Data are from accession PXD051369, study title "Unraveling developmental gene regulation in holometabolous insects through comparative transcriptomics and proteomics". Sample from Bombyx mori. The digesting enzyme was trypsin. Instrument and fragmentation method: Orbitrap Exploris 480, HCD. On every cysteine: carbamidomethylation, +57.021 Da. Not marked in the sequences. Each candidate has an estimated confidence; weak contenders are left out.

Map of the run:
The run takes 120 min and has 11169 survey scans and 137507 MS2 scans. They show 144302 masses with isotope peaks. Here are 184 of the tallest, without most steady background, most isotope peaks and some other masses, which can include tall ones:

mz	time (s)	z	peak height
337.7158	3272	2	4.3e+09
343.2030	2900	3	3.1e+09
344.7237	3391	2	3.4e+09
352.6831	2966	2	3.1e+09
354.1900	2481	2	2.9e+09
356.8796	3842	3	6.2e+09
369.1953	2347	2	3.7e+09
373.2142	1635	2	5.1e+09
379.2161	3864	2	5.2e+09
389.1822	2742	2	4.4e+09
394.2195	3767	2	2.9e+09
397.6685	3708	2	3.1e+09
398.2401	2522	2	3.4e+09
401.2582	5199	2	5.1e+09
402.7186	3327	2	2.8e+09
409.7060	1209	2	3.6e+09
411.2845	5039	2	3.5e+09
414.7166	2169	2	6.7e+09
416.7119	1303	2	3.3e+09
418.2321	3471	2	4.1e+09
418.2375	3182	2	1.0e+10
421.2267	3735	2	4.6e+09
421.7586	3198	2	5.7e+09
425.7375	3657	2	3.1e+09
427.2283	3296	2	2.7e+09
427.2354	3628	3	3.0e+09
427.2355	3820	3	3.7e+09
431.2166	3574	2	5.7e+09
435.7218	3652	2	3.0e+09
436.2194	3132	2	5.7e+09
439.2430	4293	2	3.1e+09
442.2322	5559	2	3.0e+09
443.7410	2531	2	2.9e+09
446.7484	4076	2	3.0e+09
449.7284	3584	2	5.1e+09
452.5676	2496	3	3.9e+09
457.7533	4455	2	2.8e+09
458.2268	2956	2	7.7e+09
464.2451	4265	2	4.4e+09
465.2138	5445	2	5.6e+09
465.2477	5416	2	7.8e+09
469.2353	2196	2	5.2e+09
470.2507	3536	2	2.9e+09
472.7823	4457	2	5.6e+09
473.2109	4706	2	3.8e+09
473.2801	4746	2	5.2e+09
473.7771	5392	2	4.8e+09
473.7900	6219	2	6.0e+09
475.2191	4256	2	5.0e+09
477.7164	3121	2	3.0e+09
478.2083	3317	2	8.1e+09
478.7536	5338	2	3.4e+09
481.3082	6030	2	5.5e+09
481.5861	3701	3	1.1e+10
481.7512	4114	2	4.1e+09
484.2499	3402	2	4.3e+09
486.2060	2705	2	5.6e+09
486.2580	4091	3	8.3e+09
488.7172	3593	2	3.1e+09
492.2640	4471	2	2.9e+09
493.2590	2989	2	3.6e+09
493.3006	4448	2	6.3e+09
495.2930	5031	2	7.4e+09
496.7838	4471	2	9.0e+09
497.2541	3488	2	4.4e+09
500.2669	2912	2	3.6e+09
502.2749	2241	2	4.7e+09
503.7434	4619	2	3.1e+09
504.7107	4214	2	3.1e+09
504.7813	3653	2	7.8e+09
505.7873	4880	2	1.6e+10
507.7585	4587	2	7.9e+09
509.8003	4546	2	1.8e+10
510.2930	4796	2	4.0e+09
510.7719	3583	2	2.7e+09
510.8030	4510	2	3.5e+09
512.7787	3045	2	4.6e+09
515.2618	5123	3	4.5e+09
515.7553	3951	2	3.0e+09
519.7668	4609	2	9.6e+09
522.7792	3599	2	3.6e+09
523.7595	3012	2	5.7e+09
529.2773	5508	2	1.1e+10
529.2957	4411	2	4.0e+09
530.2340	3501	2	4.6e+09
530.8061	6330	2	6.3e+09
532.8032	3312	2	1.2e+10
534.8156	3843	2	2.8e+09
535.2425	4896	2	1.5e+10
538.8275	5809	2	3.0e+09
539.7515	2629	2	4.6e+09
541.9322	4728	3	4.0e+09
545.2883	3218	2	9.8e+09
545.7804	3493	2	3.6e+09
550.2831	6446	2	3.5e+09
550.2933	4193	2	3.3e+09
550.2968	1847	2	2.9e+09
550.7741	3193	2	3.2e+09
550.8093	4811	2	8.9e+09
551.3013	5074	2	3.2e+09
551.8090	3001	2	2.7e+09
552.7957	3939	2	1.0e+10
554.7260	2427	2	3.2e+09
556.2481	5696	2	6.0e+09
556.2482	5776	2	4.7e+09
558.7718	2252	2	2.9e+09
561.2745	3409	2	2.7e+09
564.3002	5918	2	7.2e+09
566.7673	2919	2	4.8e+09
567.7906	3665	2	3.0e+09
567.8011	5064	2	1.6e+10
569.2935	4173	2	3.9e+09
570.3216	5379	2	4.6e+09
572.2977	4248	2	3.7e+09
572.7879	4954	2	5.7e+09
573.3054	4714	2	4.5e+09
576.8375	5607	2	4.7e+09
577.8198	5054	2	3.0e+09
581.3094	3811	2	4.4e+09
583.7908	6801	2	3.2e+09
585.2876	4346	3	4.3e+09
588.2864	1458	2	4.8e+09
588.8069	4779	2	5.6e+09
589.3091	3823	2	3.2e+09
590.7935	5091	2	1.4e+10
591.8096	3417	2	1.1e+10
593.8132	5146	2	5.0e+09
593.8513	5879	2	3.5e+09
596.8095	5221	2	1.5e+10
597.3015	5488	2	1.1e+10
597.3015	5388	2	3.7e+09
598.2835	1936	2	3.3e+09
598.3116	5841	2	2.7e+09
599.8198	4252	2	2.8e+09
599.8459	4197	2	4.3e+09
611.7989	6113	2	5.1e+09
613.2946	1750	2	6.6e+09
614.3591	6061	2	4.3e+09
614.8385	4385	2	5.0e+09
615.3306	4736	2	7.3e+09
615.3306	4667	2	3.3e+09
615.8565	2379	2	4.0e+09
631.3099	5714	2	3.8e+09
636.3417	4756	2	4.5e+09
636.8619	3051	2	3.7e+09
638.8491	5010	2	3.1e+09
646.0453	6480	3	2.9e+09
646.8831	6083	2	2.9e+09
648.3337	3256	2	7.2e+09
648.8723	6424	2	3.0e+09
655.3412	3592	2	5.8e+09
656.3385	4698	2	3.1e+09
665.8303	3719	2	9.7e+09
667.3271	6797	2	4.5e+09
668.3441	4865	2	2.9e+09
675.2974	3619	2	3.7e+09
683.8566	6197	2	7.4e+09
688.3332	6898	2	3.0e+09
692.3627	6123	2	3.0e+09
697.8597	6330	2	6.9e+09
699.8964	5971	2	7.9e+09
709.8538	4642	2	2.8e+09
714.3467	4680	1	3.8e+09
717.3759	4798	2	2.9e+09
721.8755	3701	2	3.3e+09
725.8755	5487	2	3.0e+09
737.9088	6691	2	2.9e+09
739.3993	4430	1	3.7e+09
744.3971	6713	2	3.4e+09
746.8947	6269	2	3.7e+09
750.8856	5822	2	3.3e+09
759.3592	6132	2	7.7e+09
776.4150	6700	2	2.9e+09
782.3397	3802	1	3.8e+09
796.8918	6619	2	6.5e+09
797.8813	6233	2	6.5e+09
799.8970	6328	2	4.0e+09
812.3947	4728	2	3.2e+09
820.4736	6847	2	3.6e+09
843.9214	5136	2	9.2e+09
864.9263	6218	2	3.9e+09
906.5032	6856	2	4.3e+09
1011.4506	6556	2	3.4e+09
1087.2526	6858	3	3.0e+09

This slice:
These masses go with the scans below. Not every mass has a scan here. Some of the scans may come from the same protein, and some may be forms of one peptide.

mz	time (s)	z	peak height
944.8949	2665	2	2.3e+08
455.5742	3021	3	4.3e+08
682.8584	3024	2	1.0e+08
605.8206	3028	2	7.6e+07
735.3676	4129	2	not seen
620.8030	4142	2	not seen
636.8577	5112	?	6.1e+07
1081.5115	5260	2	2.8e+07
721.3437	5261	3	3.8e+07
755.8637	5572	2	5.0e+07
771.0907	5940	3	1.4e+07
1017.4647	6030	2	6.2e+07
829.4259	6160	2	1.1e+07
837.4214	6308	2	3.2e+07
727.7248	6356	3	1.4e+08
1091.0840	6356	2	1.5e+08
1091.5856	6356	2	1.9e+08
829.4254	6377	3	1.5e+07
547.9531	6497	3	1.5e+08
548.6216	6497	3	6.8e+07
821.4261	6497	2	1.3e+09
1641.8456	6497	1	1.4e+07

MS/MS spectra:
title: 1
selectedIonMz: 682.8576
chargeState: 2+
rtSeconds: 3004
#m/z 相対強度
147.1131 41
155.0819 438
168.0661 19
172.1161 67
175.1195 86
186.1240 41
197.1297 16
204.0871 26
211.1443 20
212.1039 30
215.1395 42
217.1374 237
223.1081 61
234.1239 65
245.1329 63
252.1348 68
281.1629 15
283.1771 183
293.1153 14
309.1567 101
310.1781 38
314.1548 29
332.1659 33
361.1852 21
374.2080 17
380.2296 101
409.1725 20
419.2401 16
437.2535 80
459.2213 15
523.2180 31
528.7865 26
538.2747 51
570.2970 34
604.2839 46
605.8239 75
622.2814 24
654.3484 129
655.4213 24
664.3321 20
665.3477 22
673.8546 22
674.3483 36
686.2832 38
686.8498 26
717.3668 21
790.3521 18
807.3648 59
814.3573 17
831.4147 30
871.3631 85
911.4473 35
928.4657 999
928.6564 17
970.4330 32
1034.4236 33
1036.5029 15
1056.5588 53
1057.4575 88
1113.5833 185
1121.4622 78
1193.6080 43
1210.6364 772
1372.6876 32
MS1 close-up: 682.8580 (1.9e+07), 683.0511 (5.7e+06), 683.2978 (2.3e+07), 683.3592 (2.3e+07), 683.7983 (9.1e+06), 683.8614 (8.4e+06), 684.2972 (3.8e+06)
Annotation: 175.1195 y1, 361.1852 y3, 604.2839 y5, 717.3668 y6, 831.4147 y7, 928.4657 y8, 1056.5588 y9, 528.7865 y9 2+, 1113.5833 y10, 1210.6364 y11, 605.8239 y11 2+, 654.3484 y12 2+, 155.0819 b2, 252.1348 b3, 309.1567 b4, 437.2535 b5, 911.4473 y8-NH3, 1193.6080 y11-NH3, 234.1239 b3-H2O, 419.2401 b5-H2O, 281.1629 a4, 673.8546 precursor-H2O 2+, 674.3483 precursor-NH3 2+, 186.1240 internal GK, 212.1039 internal PN, 283.1771 internal PGK, 380.2296 internal PPGK
Likeliest peptide: GPPGKPNLGWGER
Certainty: 0.99
Could also be: none close
From: GH18 domain-containing protein (100141460, A0A8R2LVZ8)

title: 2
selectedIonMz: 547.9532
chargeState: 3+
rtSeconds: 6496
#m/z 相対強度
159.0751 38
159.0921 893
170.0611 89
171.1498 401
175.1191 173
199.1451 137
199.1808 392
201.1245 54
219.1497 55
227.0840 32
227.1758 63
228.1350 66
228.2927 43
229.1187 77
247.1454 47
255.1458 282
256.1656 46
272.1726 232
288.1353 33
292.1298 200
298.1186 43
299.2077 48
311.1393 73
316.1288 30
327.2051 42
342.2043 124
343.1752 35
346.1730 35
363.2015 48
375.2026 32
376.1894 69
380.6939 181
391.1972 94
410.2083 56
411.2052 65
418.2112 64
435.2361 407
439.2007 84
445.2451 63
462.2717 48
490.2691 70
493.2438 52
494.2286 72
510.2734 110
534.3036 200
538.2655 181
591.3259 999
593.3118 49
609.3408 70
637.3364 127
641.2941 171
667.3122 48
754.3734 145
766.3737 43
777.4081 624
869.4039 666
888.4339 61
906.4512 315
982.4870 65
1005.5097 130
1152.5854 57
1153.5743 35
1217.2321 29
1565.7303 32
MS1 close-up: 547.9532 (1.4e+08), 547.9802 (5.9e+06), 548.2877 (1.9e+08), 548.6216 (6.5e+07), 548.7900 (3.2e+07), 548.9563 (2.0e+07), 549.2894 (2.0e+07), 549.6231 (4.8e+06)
Annotation: 175.1191 y1, 272.1726 y2, 435.2361 y3, 534.3036 y4, 591.3259 y5, 777.4081 y6, 906.4512 y7, 1005.5097 y8, 1152.5854 y9, 199.1451 b2, 256.1656 b3, 327.2051 b4, 490.2691 b5, 637.3364 b6, 255.1458 y2-NH3, 418.2112 y3-NH3, 380.6939 y6-NH3 2+, 888.4339 y7-H2O, 171.1498 a2, 299.2077 a4, 462.2717 a5, 609.3408 a6, 201.1245 internal VE-CO, 219.1497 internal FV-CO, 228.1350 internal VGA, 229.1187 internal VE, 247.1454 internal FV, 288.1353 internal EW-CO, 292.1298 internal GAY, 298.1186 internal EW-H2O, 311.1393 internal YF, 316.1288 internal EW, 343.1752 internal WGV, 376.1894 internal FVE, 391.1972 internal VGAY, 410.2083 internal YFV, 439.2007 internal GAYF, 159.0921 imm W
Likeliest peptide: VVGAYFVEWGVYPR
Certainty: 0.99
Could also be: none close
From: GH18 domain-containing protein (100141460, A0A8R2LVZ8)
Probable second peptide in the scan: LIDIFMGMR, 2+, precursor 548.29. Ions: 227.1758 b2, 342.2043 b3, 641.2941 y5, 754.3734 y6, 869.4039 y7, 982.4870 y8

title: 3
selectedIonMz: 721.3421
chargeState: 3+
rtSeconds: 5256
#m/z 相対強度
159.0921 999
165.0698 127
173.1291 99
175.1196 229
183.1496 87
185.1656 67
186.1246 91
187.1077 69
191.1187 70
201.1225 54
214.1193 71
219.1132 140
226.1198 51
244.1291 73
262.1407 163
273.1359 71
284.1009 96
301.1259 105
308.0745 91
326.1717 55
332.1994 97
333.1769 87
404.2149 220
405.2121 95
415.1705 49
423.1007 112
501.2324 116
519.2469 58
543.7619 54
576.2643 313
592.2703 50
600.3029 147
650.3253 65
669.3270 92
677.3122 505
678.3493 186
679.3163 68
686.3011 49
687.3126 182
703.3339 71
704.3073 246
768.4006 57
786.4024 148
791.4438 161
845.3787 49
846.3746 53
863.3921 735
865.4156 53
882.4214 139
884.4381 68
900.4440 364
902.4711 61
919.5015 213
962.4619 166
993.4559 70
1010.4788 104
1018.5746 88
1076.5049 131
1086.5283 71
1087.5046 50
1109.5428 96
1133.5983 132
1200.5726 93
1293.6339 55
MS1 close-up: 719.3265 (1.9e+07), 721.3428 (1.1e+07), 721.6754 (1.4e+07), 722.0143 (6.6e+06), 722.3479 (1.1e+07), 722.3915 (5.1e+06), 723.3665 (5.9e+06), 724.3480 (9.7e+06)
Annotation: 262.1407 y2, 333.1769 y3, 404.2149 y4, 519.2469 y5, 576.2643 y6, 677.3122 y7, 863.3921 y8, 962.4619 y9, 1076.5049 y10, 244.1291 b2, 501.2324 b5, 600.3029 b6, 786.4024 b8, 900.4440 b9, 1086.5283 b10, 543.7619 b10 2+, 1200.5726 b11, 650.3253 b12 2+, 845.3787 y8-H2O, 846.3746 y8-NH3, 226.1198 b2-H2O, 669.3270 b7-H2O, 592.2703 b11-NH3 2+, 186.1246 internal VN-CO, 187.1077 internal VS, 214.1193 internal VN, 415.1705 internal NWN, 159.0921 imm W
Likeliest peptide: KDAADVSVNWNVWTGDAADK
Certainty: 0.99
Could also be: none close
From: GH18 domain-containing protein (100141460, A0A8R2LVZ8)

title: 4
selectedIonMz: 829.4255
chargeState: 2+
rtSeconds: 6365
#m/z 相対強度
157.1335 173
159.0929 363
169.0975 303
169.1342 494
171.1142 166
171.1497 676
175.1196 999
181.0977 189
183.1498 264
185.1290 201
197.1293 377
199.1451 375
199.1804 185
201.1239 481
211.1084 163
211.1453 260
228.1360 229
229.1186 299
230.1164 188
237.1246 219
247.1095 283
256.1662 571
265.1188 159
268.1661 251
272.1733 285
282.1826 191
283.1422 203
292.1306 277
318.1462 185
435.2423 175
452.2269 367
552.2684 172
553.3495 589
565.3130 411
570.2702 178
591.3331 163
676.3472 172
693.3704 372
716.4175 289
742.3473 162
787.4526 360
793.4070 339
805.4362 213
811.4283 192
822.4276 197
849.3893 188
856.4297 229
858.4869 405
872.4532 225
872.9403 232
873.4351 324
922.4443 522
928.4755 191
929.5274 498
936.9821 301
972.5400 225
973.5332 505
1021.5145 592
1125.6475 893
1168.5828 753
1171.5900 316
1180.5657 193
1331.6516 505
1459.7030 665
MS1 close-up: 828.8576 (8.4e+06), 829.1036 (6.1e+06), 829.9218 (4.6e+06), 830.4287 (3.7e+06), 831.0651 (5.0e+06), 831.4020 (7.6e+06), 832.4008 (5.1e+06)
Compared with scan 2, the neutral mass is about 16.00 Da heavier. Recurring here: scan 2's b2, b3, y1, y2, y3 and y5. Shifted by that mass: scan 2's y6 to 793.4070, y7 to 922.4443, y8 to 1021.5145, y9 to 1168.5828.
Annotation: 175.1196 y1, 272.1733 y2, 435.2423 y3, 591.3331 y5, 793.4070 y6, 922.4443 y7, 1021.5145 y8, 1168.5828 y9, 1331.6516 y10, 1459.7030 y12, 199.1451 b2, 256.1662 b3, 171.1497 a2, 228.1360 internal VGA, 292.1306 internal GAY, 159.0929 imm W
Likeliest peptide: VVGAYFVEW[+15.9949]GVYPR
Certainty: 0.90
Could also be: none close
From: GH18 domain-containing protein (100141460, A0A8R2LVZ8)

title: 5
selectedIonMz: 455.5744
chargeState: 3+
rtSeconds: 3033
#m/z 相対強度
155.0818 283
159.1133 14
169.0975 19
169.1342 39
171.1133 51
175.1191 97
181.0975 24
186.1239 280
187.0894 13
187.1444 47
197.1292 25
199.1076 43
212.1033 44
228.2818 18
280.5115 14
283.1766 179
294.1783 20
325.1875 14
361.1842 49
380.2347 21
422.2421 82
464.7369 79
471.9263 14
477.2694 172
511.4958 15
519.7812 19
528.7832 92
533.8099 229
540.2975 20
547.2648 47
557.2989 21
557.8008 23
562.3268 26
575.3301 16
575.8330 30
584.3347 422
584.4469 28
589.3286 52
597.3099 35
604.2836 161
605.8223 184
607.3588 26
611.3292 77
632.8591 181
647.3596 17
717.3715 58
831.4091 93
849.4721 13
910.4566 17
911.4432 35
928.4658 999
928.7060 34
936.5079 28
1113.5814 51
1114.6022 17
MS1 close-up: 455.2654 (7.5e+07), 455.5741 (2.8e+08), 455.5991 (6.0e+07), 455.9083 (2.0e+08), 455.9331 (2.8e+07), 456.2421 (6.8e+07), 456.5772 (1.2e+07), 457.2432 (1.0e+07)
The same neutral mass as scan 1, at another charge and at about the same time. The peaks in common include scan 1's y3, y5, y6, y7, y8, y9 2+, y10 and y11 2+.
Annotation: 175.1191 y1, 361.1842 y3, 181.0975 y3 2+, 547.2648 y4, 604.2836 y5, 717.3715 y6, 831.4091 y7, 928.4658 y8, 464.7369 y8 2+, 528.7832 y9 2+, 1113.5814 y10, 557.2989 y10 2+, 605.8223 y11 2+, 155.0818 b2, 910.4566 y8-H2O, 911.4432 y8-NH3, 519.7812 y9-H2O 2+, 597.3099 y11-NH3 2+, 171.1133 internal LG, 186.1239 internal GK, 212.1033 internal PN, 283.1766 internal PGK, 325.1875 internal PNL, 607.3588 internal PGKPNL, 557.8008 y10 2+ isotope
Likeliest peptide: GPPGKPNLGWGER
Certainty: 0.99
Could also be: none close
From: GH18 domain-containing protein (100141460, A0A8R2LVZ8)

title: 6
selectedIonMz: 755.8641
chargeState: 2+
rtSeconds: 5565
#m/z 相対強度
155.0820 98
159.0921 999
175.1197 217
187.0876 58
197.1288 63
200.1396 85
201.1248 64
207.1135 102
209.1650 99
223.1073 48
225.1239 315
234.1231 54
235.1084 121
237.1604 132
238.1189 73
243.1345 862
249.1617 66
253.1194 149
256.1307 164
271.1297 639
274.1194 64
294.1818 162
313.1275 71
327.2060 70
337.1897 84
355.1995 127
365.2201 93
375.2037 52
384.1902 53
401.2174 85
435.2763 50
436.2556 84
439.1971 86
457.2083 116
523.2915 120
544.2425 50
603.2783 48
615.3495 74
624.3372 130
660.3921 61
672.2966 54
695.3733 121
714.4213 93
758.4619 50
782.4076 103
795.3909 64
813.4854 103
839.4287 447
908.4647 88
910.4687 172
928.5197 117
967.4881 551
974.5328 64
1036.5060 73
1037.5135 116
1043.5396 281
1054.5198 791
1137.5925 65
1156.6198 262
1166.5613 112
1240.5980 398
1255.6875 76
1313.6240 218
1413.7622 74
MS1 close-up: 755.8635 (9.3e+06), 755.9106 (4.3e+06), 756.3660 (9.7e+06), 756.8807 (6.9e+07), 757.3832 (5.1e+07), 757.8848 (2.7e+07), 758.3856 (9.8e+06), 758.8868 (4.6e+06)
Annotation: 294.1818 y2, 365.2201 y3, 436.2556 y4, 523.2915 y5, 624.3372 y6, 695.3733 y7, 782.4076 y8, 839.4287 y9, 910.4687 y10, 967.4881 y11, 1054.5198 y12, 1240.5980 y13, 271.1297 b2, 457.2083 b3, 544.2425 b4, 672.2966 b6, 1036.5060 y12-H2O, 253.1194 b2-H2O, 439.1971 b3-H2O, 243.1345 a2, 274.1194 internal WS, 159.0921 imm W
Likeliest peptide: [+42.0106]-EVWSGAGSATSAAFK
Certainty: 0.70
Could also be: none close
From: GH18 domain-containing protein (100141460, A0A8R2LVZ8), if the peptide is right

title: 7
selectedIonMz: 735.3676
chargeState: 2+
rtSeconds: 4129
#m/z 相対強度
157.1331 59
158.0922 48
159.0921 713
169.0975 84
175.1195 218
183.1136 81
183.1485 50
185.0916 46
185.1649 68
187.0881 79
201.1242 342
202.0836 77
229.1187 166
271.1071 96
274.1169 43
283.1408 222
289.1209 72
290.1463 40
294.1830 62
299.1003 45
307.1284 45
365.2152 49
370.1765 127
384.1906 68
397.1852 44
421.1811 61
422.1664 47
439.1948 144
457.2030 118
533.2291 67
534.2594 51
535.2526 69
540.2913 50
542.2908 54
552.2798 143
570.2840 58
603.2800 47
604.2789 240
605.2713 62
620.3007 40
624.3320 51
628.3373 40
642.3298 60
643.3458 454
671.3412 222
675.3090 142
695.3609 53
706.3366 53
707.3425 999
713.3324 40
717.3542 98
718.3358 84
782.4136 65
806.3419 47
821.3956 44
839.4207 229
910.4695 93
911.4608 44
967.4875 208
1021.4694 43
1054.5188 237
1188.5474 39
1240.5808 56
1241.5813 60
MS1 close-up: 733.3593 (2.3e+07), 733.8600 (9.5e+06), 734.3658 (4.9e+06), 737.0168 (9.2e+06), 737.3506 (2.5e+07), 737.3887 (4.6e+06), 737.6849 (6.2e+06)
Annotation: 294.1830 y2, 365.2152 y3, 624.3320 y6, 695.3609 y7, 782.4136 y8, 839.4207 y9, 910.4695 y10, 967.4875 y11, 1054.5188 y12, 1240.5808 y13, 229.1187 b2, 397.1852 b3-H2O, 201.1242 a2, 159.0921 imm W, 1241.5813 y13 isotope
Likeliest peptide: EVWSGAGSATSAAFK isolated at M+1
Certainty: 0.90
Could also be: none close
From: GH18 domain-containing protein (100141460, A0A8R2LVZ8)

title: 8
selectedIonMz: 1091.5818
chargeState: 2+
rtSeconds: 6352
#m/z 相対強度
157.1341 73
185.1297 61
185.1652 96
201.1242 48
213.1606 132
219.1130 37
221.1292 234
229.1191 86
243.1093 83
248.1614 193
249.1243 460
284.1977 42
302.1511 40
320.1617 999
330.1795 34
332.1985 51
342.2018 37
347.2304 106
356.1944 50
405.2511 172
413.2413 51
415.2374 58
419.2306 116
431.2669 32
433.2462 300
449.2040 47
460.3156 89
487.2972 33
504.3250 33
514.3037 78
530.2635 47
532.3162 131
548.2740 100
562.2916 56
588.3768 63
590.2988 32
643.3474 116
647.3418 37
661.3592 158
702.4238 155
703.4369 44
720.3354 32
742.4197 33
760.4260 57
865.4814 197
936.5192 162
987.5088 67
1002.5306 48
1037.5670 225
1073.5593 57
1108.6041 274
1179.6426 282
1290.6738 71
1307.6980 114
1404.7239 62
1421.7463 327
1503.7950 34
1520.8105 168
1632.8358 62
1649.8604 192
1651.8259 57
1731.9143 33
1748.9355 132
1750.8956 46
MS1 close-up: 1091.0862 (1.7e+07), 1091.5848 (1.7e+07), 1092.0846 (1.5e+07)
Annotation: 248.1614 y2, 347.2304 y3, 460.3156 y4, 588.3768 y5, 702.4238 y6, 865.4814 y7, 936.5192 y8, 1037.5670 y9, 1108.6041 y10, 1179.6426 y11, 1307.6980 y12, 1421.7463 y13, 1520.8105 y14, 1649.8604 y15, 1748.9355 y16, 249.1243 b2, 320.1617 b3, 433.2462 b4, 532.3162 b5, 661.3592 b6, 760.4260 b7, 1002.5306 b9, 1073.5593 b10, 1290.6738 y12-NH3, 1404.7239 y13-NH3, 1503.7950 y14-NH3, 1632.8358 y15-NH3, 302.1511 b3-H2O, 415.2374 b4-H2O, 514.3037 b5-H2O, 643.3474 b6-H2O, 742.4197 b7-H2O, 221.1292 a2, 405.2511 a4, 157.1341 internal AI-CO, 185.1297 internal AI, 185.1652 internal IV-CO, 201.1242 internal VT, 213.1606 internal IV, 219.1130 internal FA, 229.1191 internal VE, 243.1093 internal NQ, 284.1977 internal AIV, 332.1985 internal FAI, 342.2018 internal IVE, 356.1944 internal NQL, 413.2413 internal AIVE, 431.2669 internal FAIV
Likeliest peptide: TFAIVEVNQAATAYNQLVTK isolated at M+1
Certainty: 0.99
Could also be: none close
From: GH18 domain-containing protein (100141460, A0A8R2LVZ8)

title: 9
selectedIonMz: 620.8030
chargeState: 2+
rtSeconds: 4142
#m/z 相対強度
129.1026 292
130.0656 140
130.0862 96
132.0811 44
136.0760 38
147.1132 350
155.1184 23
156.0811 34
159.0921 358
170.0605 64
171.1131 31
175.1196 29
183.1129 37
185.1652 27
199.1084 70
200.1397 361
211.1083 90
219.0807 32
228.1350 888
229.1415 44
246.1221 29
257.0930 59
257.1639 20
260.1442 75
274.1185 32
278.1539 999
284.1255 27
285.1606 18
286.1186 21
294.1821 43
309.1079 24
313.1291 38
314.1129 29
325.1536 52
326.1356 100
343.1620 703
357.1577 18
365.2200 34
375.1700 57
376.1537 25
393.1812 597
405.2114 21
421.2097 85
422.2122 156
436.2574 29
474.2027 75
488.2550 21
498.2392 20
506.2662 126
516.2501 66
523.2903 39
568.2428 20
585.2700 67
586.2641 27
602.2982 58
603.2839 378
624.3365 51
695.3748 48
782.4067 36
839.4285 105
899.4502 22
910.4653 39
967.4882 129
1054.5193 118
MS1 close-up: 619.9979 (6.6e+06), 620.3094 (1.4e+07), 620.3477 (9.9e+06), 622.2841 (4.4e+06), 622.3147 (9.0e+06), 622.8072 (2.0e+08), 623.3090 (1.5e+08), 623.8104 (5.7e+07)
Annotation: 147.1132 y1, 294.1821 y2, 365.2200 y3, 436.2574 y4, 523.2903 y5, 624.3365 y6, 695.3748 y7, 782.4067 y8, 839.4285 y9, 910.4653 y10, 967.4882 y11, 1054.5193 y12, 274.1185 b2, 129.1026 y1-H2O, 130.0862 y1-NH3, 506.2662 y5-NH3, 313.1291 b3-H2O, 246.1221 a2, 159.0921 imm W
Likeliest peptide: WSGAGSATSAAFK
Certainty: 0.99
Could also be: none close
From: GH18 domain-containing protein (100141460, A0A8R2LVZ8)

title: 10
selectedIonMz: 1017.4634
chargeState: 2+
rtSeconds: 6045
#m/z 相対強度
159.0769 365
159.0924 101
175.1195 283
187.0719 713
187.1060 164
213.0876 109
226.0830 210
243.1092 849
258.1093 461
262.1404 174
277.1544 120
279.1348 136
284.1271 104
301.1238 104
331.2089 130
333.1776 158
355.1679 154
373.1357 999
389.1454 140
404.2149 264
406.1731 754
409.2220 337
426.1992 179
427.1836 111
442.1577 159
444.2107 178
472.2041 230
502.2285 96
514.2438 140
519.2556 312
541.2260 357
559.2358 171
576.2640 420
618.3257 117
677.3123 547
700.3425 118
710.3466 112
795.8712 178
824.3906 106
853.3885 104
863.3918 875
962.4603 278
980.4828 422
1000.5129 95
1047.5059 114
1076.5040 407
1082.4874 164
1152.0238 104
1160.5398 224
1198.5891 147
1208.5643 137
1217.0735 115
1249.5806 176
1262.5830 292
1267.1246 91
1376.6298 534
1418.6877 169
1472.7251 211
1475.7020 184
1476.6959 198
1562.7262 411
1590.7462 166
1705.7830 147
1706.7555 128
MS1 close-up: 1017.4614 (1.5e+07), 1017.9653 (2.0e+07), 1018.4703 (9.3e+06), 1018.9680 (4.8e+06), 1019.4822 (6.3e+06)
Compared with scan 3, the neutral mass is about 128.09 Da lighter. The peaks in common include that scan's y2, y3, y4, y6, y7, y8, y9 and y10. Shifted by that mass: scan 3's b5 to 373.1357 (b4 here), b6 to 472.2041 (b5 here).
Annotation: 262.1404 y2, 333.1776 y3, 404.2149 y4, 576.2640 y6, 677.3123 y7, 863.3918 y8, 962.4603 y9, 1076.5040 y10, 1262.5830 y11, 1376.6298 y12, 1475.7020 y13, 1562.7262 y14, 187.0719 b2, 258.1093 b3, 373.1357 b4, 472.2041 b5, 559.2358 b6, 541.2260 b6-H2O, 159.0769 a2, 444.2107 a5, 514.2438 internal VNWN, 159.0924 imm W, 1476.6959 y13 isotope
Likeliest peptide: DAADVSVNWNVWTGDAADK
Certainty: 0.99
Could also be: none close
From: GH18 domain-containing protein (100141460, A0A8R2LVZ8)

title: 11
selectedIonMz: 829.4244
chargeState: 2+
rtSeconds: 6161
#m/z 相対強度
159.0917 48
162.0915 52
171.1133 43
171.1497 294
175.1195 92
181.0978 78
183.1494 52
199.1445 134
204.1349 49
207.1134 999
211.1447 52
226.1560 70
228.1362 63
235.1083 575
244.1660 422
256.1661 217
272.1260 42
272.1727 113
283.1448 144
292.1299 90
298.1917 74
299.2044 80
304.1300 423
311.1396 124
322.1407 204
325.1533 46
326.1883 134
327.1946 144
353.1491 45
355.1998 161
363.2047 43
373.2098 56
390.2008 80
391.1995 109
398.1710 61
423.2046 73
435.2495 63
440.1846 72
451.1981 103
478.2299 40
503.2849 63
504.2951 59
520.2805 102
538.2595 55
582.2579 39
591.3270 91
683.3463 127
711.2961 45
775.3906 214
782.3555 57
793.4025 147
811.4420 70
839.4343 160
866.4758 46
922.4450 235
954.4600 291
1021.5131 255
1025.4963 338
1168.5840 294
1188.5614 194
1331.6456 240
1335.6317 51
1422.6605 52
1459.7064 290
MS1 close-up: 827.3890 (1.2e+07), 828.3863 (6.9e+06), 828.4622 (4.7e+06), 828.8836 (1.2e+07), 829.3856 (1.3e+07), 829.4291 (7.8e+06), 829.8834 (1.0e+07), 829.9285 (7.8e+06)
The same precursor as scan 4, but 3 min earlier. Recurring here: that scan's y2, y5, y6, y7, y8, y9, y10 and y12.
Annotation: 175.1195 y1, 272.1727 y2, 591.3270 y5, 793.4025 y6, 922.4450 y7, 1021.5131 y8, 1168.5840 y9, 1331.6456 y10, 1459.7064 y12, 199.1445 b2, 256.1661 b3, 171.1497 a2, 228.1362 internal VGA, 292.1299 internal GAY, 391.1995 internal VGAY, 159.0917 imm W
Likeliest peptide: VVGAYFVEW[+15.9949]GVYPR
Certainty: 0.90
Could also be: none close
From: GH18 domain-containing protein (100141460, A0A8R2LVZ8)

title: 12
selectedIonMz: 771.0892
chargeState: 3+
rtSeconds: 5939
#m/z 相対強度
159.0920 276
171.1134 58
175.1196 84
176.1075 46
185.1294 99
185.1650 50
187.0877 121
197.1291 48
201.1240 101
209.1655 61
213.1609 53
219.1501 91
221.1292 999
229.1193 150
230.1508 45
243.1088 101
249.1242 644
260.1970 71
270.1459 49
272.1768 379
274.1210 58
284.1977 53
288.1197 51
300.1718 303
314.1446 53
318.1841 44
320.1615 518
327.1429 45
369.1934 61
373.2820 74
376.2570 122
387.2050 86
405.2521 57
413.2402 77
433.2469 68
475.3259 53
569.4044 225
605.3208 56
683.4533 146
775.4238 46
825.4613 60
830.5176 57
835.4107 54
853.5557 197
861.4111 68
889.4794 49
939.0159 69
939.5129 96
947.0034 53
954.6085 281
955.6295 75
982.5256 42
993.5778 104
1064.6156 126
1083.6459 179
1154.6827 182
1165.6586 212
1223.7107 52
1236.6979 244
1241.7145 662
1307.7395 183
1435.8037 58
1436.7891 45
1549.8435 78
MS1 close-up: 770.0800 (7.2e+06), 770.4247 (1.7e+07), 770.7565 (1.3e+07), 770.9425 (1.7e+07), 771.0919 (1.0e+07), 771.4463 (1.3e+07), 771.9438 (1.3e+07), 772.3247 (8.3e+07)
Annotation: 376.2570 y3, 475.3259 y4, 830.5176 y7, 993.5778 y8, 1064.6156 y9, 1165.6586 y10, 1236.6979 y11, 1307.7395 y12, 1435.8037 y13, 1549.8435 y14, 775.4238 y14 2+, 889.4794 y16 2+, 939.0159 y17 2+, 249.1242 b2, 320.1615 b3, 433.2469 b4, 221.1292 a2, 405.2521 a4, 185.1294 internal AI, 185.1650 internal IV-CO, 201.1240 internal VT, 213.1609 internal IV, 229.1193 internal VE, 230.1508 internal TK, 243.1088 internal NQ, 284.1977 internal AIV, 314.1446 internal NQA, 413.2402 internal AIVE, 939.5129 y17 2+ isotope
Likeliest peptide: TFAIVEVNQAATAYNQLVTKK isolated at M+2
Certainty: 0.99
Could also be: none close
From: GH18 domain-containing protein (100141460, A0A8R2LVZ8)

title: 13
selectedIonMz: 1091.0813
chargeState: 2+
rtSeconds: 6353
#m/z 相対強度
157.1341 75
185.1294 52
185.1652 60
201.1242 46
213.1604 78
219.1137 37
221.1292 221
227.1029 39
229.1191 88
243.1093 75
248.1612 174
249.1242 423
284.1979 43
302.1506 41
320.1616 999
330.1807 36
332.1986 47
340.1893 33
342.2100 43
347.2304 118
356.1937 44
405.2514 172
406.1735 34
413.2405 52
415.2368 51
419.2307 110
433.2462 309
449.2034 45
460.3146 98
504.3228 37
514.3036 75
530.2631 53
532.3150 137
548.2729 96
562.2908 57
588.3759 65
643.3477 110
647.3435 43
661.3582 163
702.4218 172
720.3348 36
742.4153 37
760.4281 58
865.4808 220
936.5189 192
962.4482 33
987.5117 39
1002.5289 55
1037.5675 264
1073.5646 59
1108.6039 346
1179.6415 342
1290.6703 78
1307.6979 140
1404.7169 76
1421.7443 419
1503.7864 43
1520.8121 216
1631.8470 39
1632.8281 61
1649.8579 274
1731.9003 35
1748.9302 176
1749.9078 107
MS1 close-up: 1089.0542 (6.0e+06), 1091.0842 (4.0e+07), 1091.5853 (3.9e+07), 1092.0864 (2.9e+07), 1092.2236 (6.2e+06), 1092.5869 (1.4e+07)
Annotation: 248.1612 y2, 347.2304 y3, 460.3146 y4, 588.3759 y5, 702.4218 y6, 865.4808 y7, 936.5189 y8, 1037.5675 y9, 1108.6039 y10, 1179.6415 y11, 1307.6979 y12, 1421.7443 y13, 1520.8121 y14, 1649.8579 y15, 1748.9302 y16, 249.1242 b2, 320.1616 b3, 433.2462 b4, 532.3150 b5, 661.3582 b6, 760.4281 b7, 1002.5289 b9, 1073.5646 b10, 1290.6703 y12-NH3, 1404.7169 y13-NH3, 1503.7864 y14-NH3, 1631.8470 y15-H2O, 1632.8281 y15-NH3, 1731.9003 y16-NH3, 302.1506 b3-H2O, 415.2368 b4-H2O, 514.3036 b5-H2O, 643.3477 b6-H2O, 742.4153 b7-H2O, 221.1292 a2, 405.2514 a4, 504.3228 a5, 157.1341 internal AI-CO, 185.1294 internal AI, 185.1652 internal IV-CO, 201.1242 internal VT, 213.1604 internal IV, 219.1137 internal FA, 229.1191 internal VE, 243.1093 internal NQ, 284.1979 internal AIV, 332.1986 internal FAI, 356.1937 internal NQL, 406.1735 internal YNQ, 413.2405 internal AIVE
Likeliest peptide: TFAIVEVNQAATAYNQLVTK
Certainty: 0.99
Could also be: none close
From: GH18 domain-containing protein (100141460, A0A8R2LVZ8)

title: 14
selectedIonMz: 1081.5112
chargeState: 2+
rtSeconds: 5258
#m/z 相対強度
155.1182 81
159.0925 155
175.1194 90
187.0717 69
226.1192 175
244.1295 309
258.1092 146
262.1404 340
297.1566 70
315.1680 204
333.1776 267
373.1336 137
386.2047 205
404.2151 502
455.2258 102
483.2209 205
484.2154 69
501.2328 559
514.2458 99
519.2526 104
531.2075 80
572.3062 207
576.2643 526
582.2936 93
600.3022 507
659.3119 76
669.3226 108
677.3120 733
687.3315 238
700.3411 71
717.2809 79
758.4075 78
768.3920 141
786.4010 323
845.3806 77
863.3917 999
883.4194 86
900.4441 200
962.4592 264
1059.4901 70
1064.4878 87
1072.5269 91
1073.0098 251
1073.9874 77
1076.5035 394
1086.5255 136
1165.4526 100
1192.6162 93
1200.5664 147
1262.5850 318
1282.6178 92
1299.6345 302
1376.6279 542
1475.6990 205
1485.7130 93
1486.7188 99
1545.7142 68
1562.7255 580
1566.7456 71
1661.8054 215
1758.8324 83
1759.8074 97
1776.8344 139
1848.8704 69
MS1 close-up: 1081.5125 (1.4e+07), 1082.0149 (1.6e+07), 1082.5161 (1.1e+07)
The same neutral mass as scan 3, in a different charge state and at about the same time. The peaks in common include that scan's y2, y3, y4, y6, y7, y8, y9 and y10.
Annotation: 262.1404 y2, 333.1776 y3, 404.2151 y4, 576.2643 y6, 677.3120 y7, 863.3917 y8, 962.4592 y9, 1076.5035 y10, 1262.5850 y11, 1376.6279 y12, 1475.6990 y13, 1562.7255 y14, 1661.8054 y15, 1776.8344 y16, 244.1295 b2, 315.1680 b3, 386.2047 b4, 501.2328 b5, 600.3022 b6, 687.3315 b7, 786.4010 b8, 900.4441 b9, 1086.5255 b10, 1200.5664 b11, 1299.6345 b12, 1485.7130 b13, 845.3806 y8-H2O, 1545.7142 y14-NH3, 1759.8074 y16-NH3, 226.1192 b2-H2O, 297.1566 b3-H2O, 483.2209 b5-H2O, 582.2936 b6-H2O, 669.3226 b7-H2O, 768.3920 b8-H2O, 883.4194 b9-NH3, 1282.6178 b12-NH3, 572.3062 a6, 758.4075 a8, 1073.0098 precursor-NH3 2+, 187.0717 internal DA, 258.1092 internal DAA, 373.1336 internal DAAD, 514.2458 internal VNWN, 159.0925 imm W, 1486.7188 b13 isotope
Likeliest peptide: KDAADVSVNWNVWTGDAADK
Certainty: 0.99
Could also be: none close
From: GH18 domain-containing protein (100141460, A0A8R2LVZ8)

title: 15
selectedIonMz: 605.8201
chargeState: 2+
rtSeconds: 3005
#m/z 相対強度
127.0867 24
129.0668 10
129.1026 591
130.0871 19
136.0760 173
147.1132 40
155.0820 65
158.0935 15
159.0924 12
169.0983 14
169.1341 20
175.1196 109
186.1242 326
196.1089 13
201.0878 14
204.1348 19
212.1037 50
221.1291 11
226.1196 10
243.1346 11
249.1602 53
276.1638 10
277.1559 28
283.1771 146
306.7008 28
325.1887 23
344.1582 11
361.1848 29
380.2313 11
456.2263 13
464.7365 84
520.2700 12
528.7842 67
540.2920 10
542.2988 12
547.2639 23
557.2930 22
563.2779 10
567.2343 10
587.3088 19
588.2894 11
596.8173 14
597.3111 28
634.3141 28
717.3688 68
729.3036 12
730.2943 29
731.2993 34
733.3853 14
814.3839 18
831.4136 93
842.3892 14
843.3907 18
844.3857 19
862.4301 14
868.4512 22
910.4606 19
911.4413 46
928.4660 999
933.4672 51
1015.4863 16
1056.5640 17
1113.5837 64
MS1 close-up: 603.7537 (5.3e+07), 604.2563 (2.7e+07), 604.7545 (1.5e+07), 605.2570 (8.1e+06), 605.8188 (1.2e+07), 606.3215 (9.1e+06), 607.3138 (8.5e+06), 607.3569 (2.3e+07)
Against scan 1, the neutral mass is about 154.08 Da lighter. The peaks in common include scan 1's y1, y3, y6, y7, y8, y9, y9 2+ and y10. Shifted by that mass: that scan's b4 to 155.0820 (b2 here), b5 to 283.1771 (b3 here).
Annotation: 175.1196 y1, 361.1848 y3, 547.2639 y4, 717.3688 y6, 831.4136 y7, 928.4660 y8, 464.7365 y8 2+, 1056.5640 y9, 528.7842 y9 2+, 1113.5837 y10, 557.2930 y10 2+, 155.0820 b2, 283.1771 b3, 380.2313 b4, 158.0935 y1-NH3, 344.1582 y3-NH3, 814.3839 y7-NH3, 910.4606 y8-H2O, 911.4413 y8-NH3, 456.2263 y8-NH3 2+, 520.2700 y9-NH3 2+, 127.0867 a2, 596.8173 precursor-H2O 2+, 597.3111 precursor-NH3 2+, 186.1242 internal GK, 212.1037 internal PN, 325.1887 internal PNL, 159.0924 imm W
Likeliest peptide: PGKPNLGWGER
Certainty: 0.99
Could also be: none close
From: GH18 domain-containing protein (100141460, A0A8R2LVZ8)

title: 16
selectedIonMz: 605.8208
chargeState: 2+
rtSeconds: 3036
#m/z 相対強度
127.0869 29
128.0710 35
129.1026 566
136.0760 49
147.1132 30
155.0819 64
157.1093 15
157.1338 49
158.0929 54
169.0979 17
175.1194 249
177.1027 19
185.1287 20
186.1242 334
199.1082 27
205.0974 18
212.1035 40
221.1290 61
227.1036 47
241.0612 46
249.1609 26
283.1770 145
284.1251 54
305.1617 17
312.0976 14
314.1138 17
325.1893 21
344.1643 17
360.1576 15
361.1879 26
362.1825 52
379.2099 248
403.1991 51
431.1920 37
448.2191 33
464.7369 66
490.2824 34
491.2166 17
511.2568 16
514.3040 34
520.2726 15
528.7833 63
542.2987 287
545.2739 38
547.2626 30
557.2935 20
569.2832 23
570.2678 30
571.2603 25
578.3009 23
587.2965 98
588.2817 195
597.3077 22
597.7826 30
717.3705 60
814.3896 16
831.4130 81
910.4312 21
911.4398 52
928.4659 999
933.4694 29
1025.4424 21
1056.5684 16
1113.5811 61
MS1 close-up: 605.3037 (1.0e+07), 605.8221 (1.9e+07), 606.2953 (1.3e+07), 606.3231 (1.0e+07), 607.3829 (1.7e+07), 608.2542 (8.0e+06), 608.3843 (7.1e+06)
The same precursor as scan 15. The peaks in common include that scan's y6, y7, y8, y8 2+, y9, y9 2+, y10 and y10 2+.
Annotation: 175.1194 y1, 361.1879 y3, 547.2626 y4, 717.3705 y6, 831.4130 y7, 928.4659 y8, 464.7369 y8 2+, 1056.5684 y9, 528.7833 y9 2+, 1113.5811 y10, 557.2935 y10 2+, 155.0819 b2, 283.1770 b3, 157.1093 y1-H2O, 158.0929 y1-NH3, 814.3896 y7-NH3, 911.4398 y8-NH3, 520.2726 y9-NH3 2+, 127.0869 a2, 597.3077 precursor-NH3 2+, 186.1242 internal GK, 212.1035 internal PN, 325.1893 internal PNL
Likeliest peptide: PGKPNLGWGER
Certainty: 0.99
Could also be: none close
From: GH18 domain-containing protein (100141460, A0A8R2LVZ8)

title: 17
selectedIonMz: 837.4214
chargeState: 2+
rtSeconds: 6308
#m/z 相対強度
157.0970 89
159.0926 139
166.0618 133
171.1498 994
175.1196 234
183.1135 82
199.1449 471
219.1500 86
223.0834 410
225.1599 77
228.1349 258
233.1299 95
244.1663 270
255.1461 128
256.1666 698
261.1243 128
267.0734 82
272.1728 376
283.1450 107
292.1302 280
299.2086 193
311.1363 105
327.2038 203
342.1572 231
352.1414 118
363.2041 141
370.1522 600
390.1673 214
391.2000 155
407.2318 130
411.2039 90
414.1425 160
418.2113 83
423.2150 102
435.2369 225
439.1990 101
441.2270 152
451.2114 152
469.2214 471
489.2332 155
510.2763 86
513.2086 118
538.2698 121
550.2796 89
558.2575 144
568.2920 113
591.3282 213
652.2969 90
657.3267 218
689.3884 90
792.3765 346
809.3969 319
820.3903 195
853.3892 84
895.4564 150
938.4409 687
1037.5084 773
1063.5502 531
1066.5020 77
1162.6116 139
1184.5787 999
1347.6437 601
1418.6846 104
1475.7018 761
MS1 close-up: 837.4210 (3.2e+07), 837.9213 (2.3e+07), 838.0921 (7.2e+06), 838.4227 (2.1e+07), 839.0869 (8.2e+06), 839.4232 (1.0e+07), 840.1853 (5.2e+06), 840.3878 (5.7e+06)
Relative to scan 2, this peptide measures about 31.99 Da heavier. The peaks in common include scan 2's b2, b3, b4, y1, y2, y3 and y5. Moved by the same mass: scan 2's y6 to 809.3969, y7 to 938.4409, y8 to 1037.5084, y9 to 1184.5787.
Annotation: 175.1196 y1, 272.1728 y2, 435.2369 y3, 591.3282 y5, 809.3969 y6, 938.4409 y7, 1037.5084 y8, 1184.5787 y9, 1347.6437 y10, 1418.6846 y11, 1475.7018 y12, 199.1449 b2, 256.1666 b3, 327.2038 b4, 255.1461 y2-NH3, 418.2113 y3-NH3, 792.3765 y6-NH3, 171.1498 a2, 299.2086 a4, 157.0970 internal VG, 228.1349 internal VGA, 233.1299 internal YP-CO, 261.1243 internal YP, 292.1302 internal GAY, 391.2000 internal VGAY, 439.1990 internal GAYF, 159.0926 imm W
Likeliest peptide: VVGAYFVEW[+31.9898]GVYPR
Certainty: 0.90
Could also be: none close
From: GH18 domain-containing protein (100141460, A0A8R2LVZ8)

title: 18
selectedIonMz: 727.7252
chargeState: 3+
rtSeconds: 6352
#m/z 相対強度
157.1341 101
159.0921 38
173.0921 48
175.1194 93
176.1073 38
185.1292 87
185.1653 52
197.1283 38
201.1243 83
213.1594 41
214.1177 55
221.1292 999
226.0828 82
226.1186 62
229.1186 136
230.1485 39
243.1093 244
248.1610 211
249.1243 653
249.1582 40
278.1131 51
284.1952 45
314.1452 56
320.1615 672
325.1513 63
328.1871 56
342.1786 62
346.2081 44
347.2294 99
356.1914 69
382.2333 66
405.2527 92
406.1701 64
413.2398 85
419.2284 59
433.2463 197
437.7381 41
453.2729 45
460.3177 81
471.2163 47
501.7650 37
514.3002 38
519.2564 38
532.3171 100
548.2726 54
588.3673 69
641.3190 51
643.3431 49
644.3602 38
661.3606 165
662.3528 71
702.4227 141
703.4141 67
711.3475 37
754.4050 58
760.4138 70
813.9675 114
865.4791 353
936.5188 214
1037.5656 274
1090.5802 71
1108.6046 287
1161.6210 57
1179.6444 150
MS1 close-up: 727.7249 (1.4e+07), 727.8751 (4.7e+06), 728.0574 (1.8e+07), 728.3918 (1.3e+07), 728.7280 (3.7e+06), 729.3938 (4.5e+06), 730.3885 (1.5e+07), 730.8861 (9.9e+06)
The same neutral mass as scan 13, in a different charge state and at about the same time. Shared peaks include scan 13's y4, y5, y6, y7, y8, y9, y10 and y11.
Annotation: 248.1610 y2, 347.2294 y3, 460.3177 y4, 588.3673 y5, 702.4227 y6, 865.4791 y7, 936.5188 y8, 1037.5656 y9, 1108.6046 y10, 1179.6444 y11, 249.1243 b2, 320.1615 b3, 433.2463 b4, 532.3171 b5, 661.3606 b6, 230.1485 y2-H2O, 1090.5802 y10-H2O, 1161.6210 y11-H2O, 514.3002 b5-H2O, 643.3431 b6-H2O, 221.1292 a2, 405.2527 a4, 157.1341 internal AI-CO, 173.0921 internal AT, 185.1292 internal AI, 185.1653 internal IV-CO, 201.1243 internal VT, 213.1594 internal IV, 214.1177 internal VN, 229.1186 internal VE, 243.1093 internal NQ, 278.1131 internal YN, 314.1452 internal NQA, 328.1871 internal VEV, 342.1786 internal VNQ, 356.1914 internal NQL, 413.2398 internal AIVE, 519.2564 internal YNQL
Likeliest peptide: TFAIVEVNQAATAYNQLVTK
Certainty: 0.99
Could also be: none close
From: GH18 domain-containing protein (100141460, A0A8R2LVZ8)

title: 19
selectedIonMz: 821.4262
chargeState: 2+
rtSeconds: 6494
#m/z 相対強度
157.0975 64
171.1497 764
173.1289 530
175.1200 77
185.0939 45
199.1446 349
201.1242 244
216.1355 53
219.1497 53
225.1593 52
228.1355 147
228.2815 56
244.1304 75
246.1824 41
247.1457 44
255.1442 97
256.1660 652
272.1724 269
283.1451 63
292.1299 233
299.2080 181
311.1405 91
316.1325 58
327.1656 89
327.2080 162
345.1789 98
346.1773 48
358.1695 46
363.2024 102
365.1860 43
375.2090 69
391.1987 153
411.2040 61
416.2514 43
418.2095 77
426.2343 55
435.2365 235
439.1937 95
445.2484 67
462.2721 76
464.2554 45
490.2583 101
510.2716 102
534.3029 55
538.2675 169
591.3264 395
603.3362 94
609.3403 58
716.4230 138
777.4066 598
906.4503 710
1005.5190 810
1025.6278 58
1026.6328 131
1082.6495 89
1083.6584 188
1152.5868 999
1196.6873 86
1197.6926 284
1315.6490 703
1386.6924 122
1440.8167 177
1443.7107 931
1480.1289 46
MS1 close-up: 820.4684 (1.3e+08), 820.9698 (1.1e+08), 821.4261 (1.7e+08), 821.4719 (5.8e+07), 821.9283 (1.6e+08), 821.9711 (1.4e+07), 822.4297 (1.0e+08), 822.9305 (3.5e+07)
Same neutral mass as scan 2, in a different charge state and at about the same time. The peaks in common include scan 2's y2, y3, y4, y5, y6, y7, y8 and y9.
Annotation: 175.1200 y1, 272.1724 y2, 435.2365 y3, 534.3029 y4, 591.3264 y5, 777.4066 y6, 906.4503 y7, 1005.5190 y8, 1152.5868 y9, 1315.6490 y10, 1386.6924 y11, 1443.7107 y12, 199.1446 b2, 256.1660 b3, 255.1442 y2-NH3, 418.2095 y3-NH3, 171.1497 a2, 157.0975 internal VG, 219.1497 internal FV-CO, 228.1355 internal VGA, 247.1457 internal FV, 283.1451 internal YF-CO, 292.1299 internal GAY, 311.1405 internal YF, 316.1325 internal EW, 391.1987 internal VGAY
Likeliest peptide: VVGAYFVEWGVYPR
Certainty: 0.99
Could also be: none close
From: GH18 domain-containing protein (100141460, A0A8R2LVZ8)
Probable second peptide in the scan: TVSGVNGPLVILDEVK, 2+, precursor 820.47. Ions: 201.1242 b2, 246.1824 y2, 345.1789 b4, 603.3362 y5, 716.4230 y6, 1025.6278 y9, 1082.6495 y10, 1196.6873 y11

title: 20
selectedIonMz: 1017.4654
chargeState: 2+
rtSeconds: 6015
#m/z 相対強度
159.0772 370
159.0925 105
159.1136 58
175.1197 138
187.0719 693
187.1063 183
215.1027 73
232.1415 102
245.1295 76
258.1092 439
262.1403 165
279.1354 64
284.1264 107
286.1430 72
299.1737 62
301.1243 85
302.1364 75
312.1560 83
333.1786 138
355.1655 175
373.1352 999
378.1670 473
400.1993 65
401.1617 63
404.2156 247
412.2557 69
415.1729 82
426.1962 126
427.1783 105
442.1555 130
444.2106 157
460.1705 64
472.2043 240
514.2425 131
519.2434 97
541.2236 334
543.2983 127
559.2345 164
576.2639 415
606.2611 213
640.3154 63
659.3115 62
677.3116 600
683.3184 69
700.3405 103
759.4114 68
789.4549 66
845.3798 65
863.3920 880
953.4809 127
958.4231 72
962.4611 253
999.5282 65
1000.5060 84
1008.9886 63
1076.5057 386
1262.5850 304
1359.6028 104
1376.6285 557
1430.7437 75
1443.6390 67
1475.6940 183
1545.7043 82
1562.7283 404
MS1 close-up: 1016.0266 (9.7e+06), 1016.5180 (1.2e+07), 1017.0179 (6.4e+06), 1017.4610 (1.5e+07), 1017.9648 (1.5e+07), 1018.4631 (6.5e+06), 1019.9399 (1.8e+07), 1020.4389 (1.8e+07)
Same precursor as scan 10. Shared peaks include that scan's y7, y8, y9, y10, y11, y12, y13 and y14.
Annotation: 262.1403 y2, 333.1786 y3, 404.2156 y4, 519.2434 y5, 576.2639 y6, 677.3116 y7, 863.3920 y8, 962.4611 y9, 1076.5057 y10, 1262.5850 y11, 1376.6285 y12, 1475.6940 y13, 1562.7283 y14, 187.0719 b2, 258.1092 b3, 373.1352 b4, 472.2043 b5, 559.2345 b6, 958.4231 b9, 845.3798 y8-H2O, 1359.6028 y12-NH3, 1545.7043 y14-NH3, 541.2236 b6-H2O, 159.0772 a2, 444.2106 a5, 159.1136 internal VS-CO, 187.1063 internal VS, 215.1027 internal DV, 284.1264 internal DVS-H2O, 286.1430 internal ADV, 302.1364 internal DVS, 400.1993 internal VNW, 415.1729 internal NWN, 514.2425 internal VNWN, 159.0925 imm W
Likeliest peptide: DAADVSVNWNVWTGDAADK
Certainty: 0.99
Could also be: none close
From: GH18 domain-containing protein (100141460, A0A8R2LVZ8)

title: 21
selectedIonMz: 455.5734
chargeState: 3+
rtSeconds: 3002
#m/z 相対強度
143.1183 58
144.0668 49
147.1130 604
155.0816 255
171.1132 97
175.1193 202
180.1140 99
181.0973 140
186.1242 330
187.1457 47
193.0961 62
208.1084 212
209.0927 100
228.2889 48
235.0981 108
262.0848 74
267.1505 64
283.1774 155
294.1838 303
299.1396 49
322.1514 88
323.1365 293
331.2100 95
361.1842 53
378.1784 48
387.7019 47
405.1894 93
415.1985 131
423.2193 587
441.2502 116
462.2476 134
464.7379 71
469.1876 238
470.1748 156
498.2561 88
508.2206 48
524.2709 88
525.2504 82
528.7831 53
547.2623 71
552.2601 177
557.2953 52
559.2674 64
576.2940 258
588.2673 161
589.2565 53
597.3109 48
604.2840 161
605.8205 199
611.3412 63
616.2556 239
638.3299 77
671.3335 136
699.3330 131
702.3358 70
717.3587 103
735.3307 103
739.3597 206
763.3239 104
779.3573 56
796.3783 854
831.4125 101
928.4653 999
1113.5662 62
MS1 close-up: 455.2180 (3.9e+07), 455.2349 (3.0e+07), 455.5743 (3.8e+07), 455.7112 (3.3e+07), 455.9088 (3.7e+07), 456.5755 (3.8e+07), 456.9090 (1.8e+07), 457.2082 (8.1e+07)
The same neutral mass as scan 1, in a different charge state and at about the same time. The peaks in common include scan 1's b2, y1, y3, y5, y7, y8, y9 2+ and y11 2+.
Annotation: 175.1193 y1, 361.1842 y3, 181.0973 y3 2+, 547.2623 y4, 604.2840 y5, 831.4125 y7, 928.4653 y8, 464.7379 y8 2+, 528.7831 y9 2+, 557.2953 y10 2+, 605.8205 y11 2+, 155.0816 b2, 597.3109 y11-NH3 2+, 283.1774 internal PGK
Likeliest peptide: GPPGKPNLGWGER
Certainty: 0.99
Could also be: none close
From: GH18 domain-containing protein (100141460, A0A8R2LVZ8)

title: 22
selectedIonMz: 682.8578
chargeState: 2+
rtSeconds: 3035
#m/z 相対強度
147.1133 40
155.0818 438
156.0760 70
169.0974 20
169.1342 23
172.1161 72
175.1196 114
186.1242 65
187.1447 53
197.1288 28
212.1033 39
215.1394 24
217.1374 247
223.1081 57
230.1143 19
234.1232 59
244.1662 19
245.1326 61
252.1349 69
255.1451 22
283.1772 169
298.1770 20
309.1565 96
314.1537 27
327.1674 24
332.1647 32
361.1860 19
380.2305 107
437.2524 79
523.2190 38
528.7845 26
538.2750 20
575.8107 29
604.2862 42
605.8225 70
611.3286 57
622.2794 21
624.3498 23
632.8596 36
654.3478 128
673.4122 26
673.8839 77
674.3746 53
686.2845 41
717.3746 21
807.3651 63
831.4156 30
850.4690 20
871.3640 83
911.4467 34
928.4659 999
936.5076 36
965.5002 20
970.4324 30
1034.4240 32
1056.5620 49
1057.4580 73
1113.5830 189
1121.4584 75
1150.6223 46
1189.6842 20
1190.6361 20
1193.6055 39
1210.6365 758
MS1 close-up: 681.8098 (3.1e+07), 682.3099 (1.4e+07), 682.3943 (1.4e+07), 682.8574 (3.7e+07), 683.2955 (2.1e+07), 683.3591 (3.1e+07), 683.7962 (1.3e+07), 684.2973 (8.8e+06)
The same neutral mass as scan 5, in a different charge state and at about the same time. Shared peaks include scan 5's y3, y5, y6, y7, y8, y9 2+, y10 and y11 2+.
Annotation: 175.1196 y1, 361.1860 y3, 604.2862 y5, 717.3746 y6, 831.4156 y7, 928.4659 y8, 1056.5620 y9, 528.7845 y9 2+, 1113.5830 y10, 1210.6365 y11, 605.8225 y11 2+, 654.3478 y12 2+, 155.0818 b2, 252.1349 b3, 309.1565 b4, 437.2524 b5, 911.4467 y8-NH3, 1193.6055 y11-NH3, 234.1232 b3-H2O, 186.1242 internal GK, 212.1033 internal PN, 283.1772 internal PGK, 380.2305 internal PPGK
Likeliest peptide: GPPGKPNLGWGER
Certainty: 0.99
Could also be: none close
From: GH18 domain-containing protein (100141460, A0A8R2LVZ8)

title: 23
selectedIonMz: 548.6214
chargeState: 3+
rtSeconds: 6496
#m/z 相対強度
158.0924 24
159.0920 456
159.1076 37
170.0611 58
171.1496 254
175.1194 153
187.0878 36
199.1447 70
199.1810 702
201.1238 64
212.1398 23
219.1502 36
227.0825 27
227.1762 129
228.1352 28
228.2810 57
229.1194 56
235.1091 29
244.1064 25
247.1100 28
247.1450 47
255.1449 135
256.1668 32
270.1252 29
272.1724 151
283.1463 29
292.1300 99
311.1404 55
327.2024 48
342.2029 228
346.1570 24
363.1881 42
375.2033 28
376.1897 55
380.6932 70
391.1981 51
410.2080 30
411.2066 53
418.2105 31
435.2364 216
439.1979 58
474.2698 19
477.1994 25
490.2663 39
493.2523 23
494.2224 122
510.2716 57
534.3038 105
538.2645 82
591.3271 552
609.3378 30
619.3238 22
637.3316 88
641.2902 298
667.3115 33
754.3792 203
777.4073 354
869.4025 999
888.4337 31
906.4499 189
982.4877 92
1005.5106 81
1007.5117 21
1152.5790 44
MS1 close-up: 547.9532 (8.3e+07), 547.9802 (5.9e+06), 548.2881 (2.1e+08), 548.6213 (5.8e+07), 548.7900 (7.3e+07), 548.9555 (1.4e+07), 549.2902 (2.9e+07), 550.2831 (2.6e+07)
Annotation: 175.1194 y1, 272.1724 y2, 435.2364 y3, 534.3038 y4, 591.3271 y5, 777.4073 y6, 906.4499 y7, 1005.5106 y8, 1152.5790 y9, 199.1447 b2, 256.1668 b3, 327.2024 b4, 490.2663 b5, 637.3316 b6, 158.0924 y1-NH3, 255.1449 y2-NH3, 418.2105 y3-NH3, 380.6932 y6-NH3 2+, 888.4337 y7-H2O, 619.3238 b6-H2O, 171.1496 a2, 609.3378 a6, 201.1238 internal VE-CO, 219.1502 internal FV-CO, 228.1352 internal VGA, 229.1194 internal VE, 235.1091 internal AY, 244.1064 internal WG, 247.1450 internal FV, 283.1463 internal YF-CO, 292.1300 internal GAY, 311.1404 internal YF, 376.1897 internal FVE, 391.1981 internal VGAY, 410.2080 internal YFV, 439.1979 internal GAYF, 159.0920 imm W
Likeliest peptide: VVGAYFVEWGVYPR isolated at M+2
Certainty: 0.99
Could also be: none close
From: GH18 domain-containing protein (100141460, A0A8R2LVZ8)

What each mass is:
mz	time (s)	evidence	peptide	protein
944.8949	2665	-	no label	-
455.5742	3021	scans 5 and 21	GPPGKPNLGWGER	GH18 domain-containing protein (A0A8R2LVZ8)
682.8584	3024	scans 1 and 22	GPPGKPNLGWGER	GH18 domain-containing protein (A0A8R2LVZ8)
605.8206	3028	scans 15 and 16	PGKPNLGWGER	GH18 domain-containing protein (A0A8R2LVZ8)
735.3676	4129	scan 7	EVWSGAGSATSAAFK isolated at M+1	GH18 domain-containing protein (A0A8R2LVZ8)
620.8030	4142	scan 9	WSGAGSATSAAFK	GH18 domain-containing protein (A0A8R2LVZ8)
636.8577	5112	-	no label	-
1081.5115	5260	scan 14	KDAADVSVNWNVWTGDAADK	GH18 domain-containing protein (A0A8R2LVZ8)
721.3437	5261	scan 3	KDAADVSVNWNVWTGDAADK	GH18 domain-containing protein (A0A8R2LVZ8)
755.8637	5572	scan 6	[+42.0106]-EVWSGAGSATSAAFK (uncertain)	GH18 domain-containing protein (A0A8R2LVZ8), if the peptide is right
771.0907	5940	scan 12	TFAIVEVNQAATAYNQLVTKK isolated at M+2	GH18 domain-containing protein (A0A8R2LVZ8)
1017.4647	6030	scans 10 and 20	DAADVSVNWNVWTGDAADK	GH18 domain-containing protein (A0A8R2LVZ8)
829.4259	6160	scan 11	VVGAYFVEW[+15.9949]GVYPR	GH18 domain-containing protein (A0A8R2LVZ8)
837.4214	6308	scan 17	VVGAYFVEW[+31.9898]GVYPR	GH18 domain-containing protein (A0A8R2LVZ8)
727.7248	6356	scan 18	TFAIVEVNQAATAYNQLVTK	GH18 domain-containing protein (A0A8R2LVZ8)
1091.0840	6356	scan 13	TFAIVEVNQAATAYNQLVTK	GH18 domain-containing protein (A0A8R2LVZ8)
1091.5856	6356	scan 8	TFAIVEVNQAATAYNQLVTK isolated at M+1	GH18 domain-containing protein (A0A8R2LVZ8)
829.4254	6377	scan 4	VVGAYFVEW[+15.9949]GVYPR	GH18 domain-containing protein (A0A8R2LVZ8)
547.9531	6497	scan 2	VVGAYFVEWGVYPR	GH18 domain-containing protein (A0A8R2LVZ8)
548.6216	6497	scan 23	VVGAYFVEWGVYPR isolated at M+2	GH18 domain-containing protein (A0A8R2LVZ8)
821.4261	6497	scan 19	VVGAYFVEWGVYPR	GH18 domain-containing protein (A0A8R2LVZ8)
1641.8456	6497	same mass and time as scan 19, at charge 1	VVGAYFVEWGVYPR	GH18 domain-containing protein (A0A8R2LVZ8)

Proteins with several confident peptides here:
- Scans 1, 2, 3, 4, 5, 7, 8, 9, 10, 11, 12, 13, 14, 15, 16, 17, 18, 19, 20, 21, 22 and 23: 9 peptides of GH18 domain-containing protein (100141460, A0A8R2LVZ8). These scans cover residues 59-111, 120-134 and 192-205 of its 593 residues. Scan 6 may belong here too.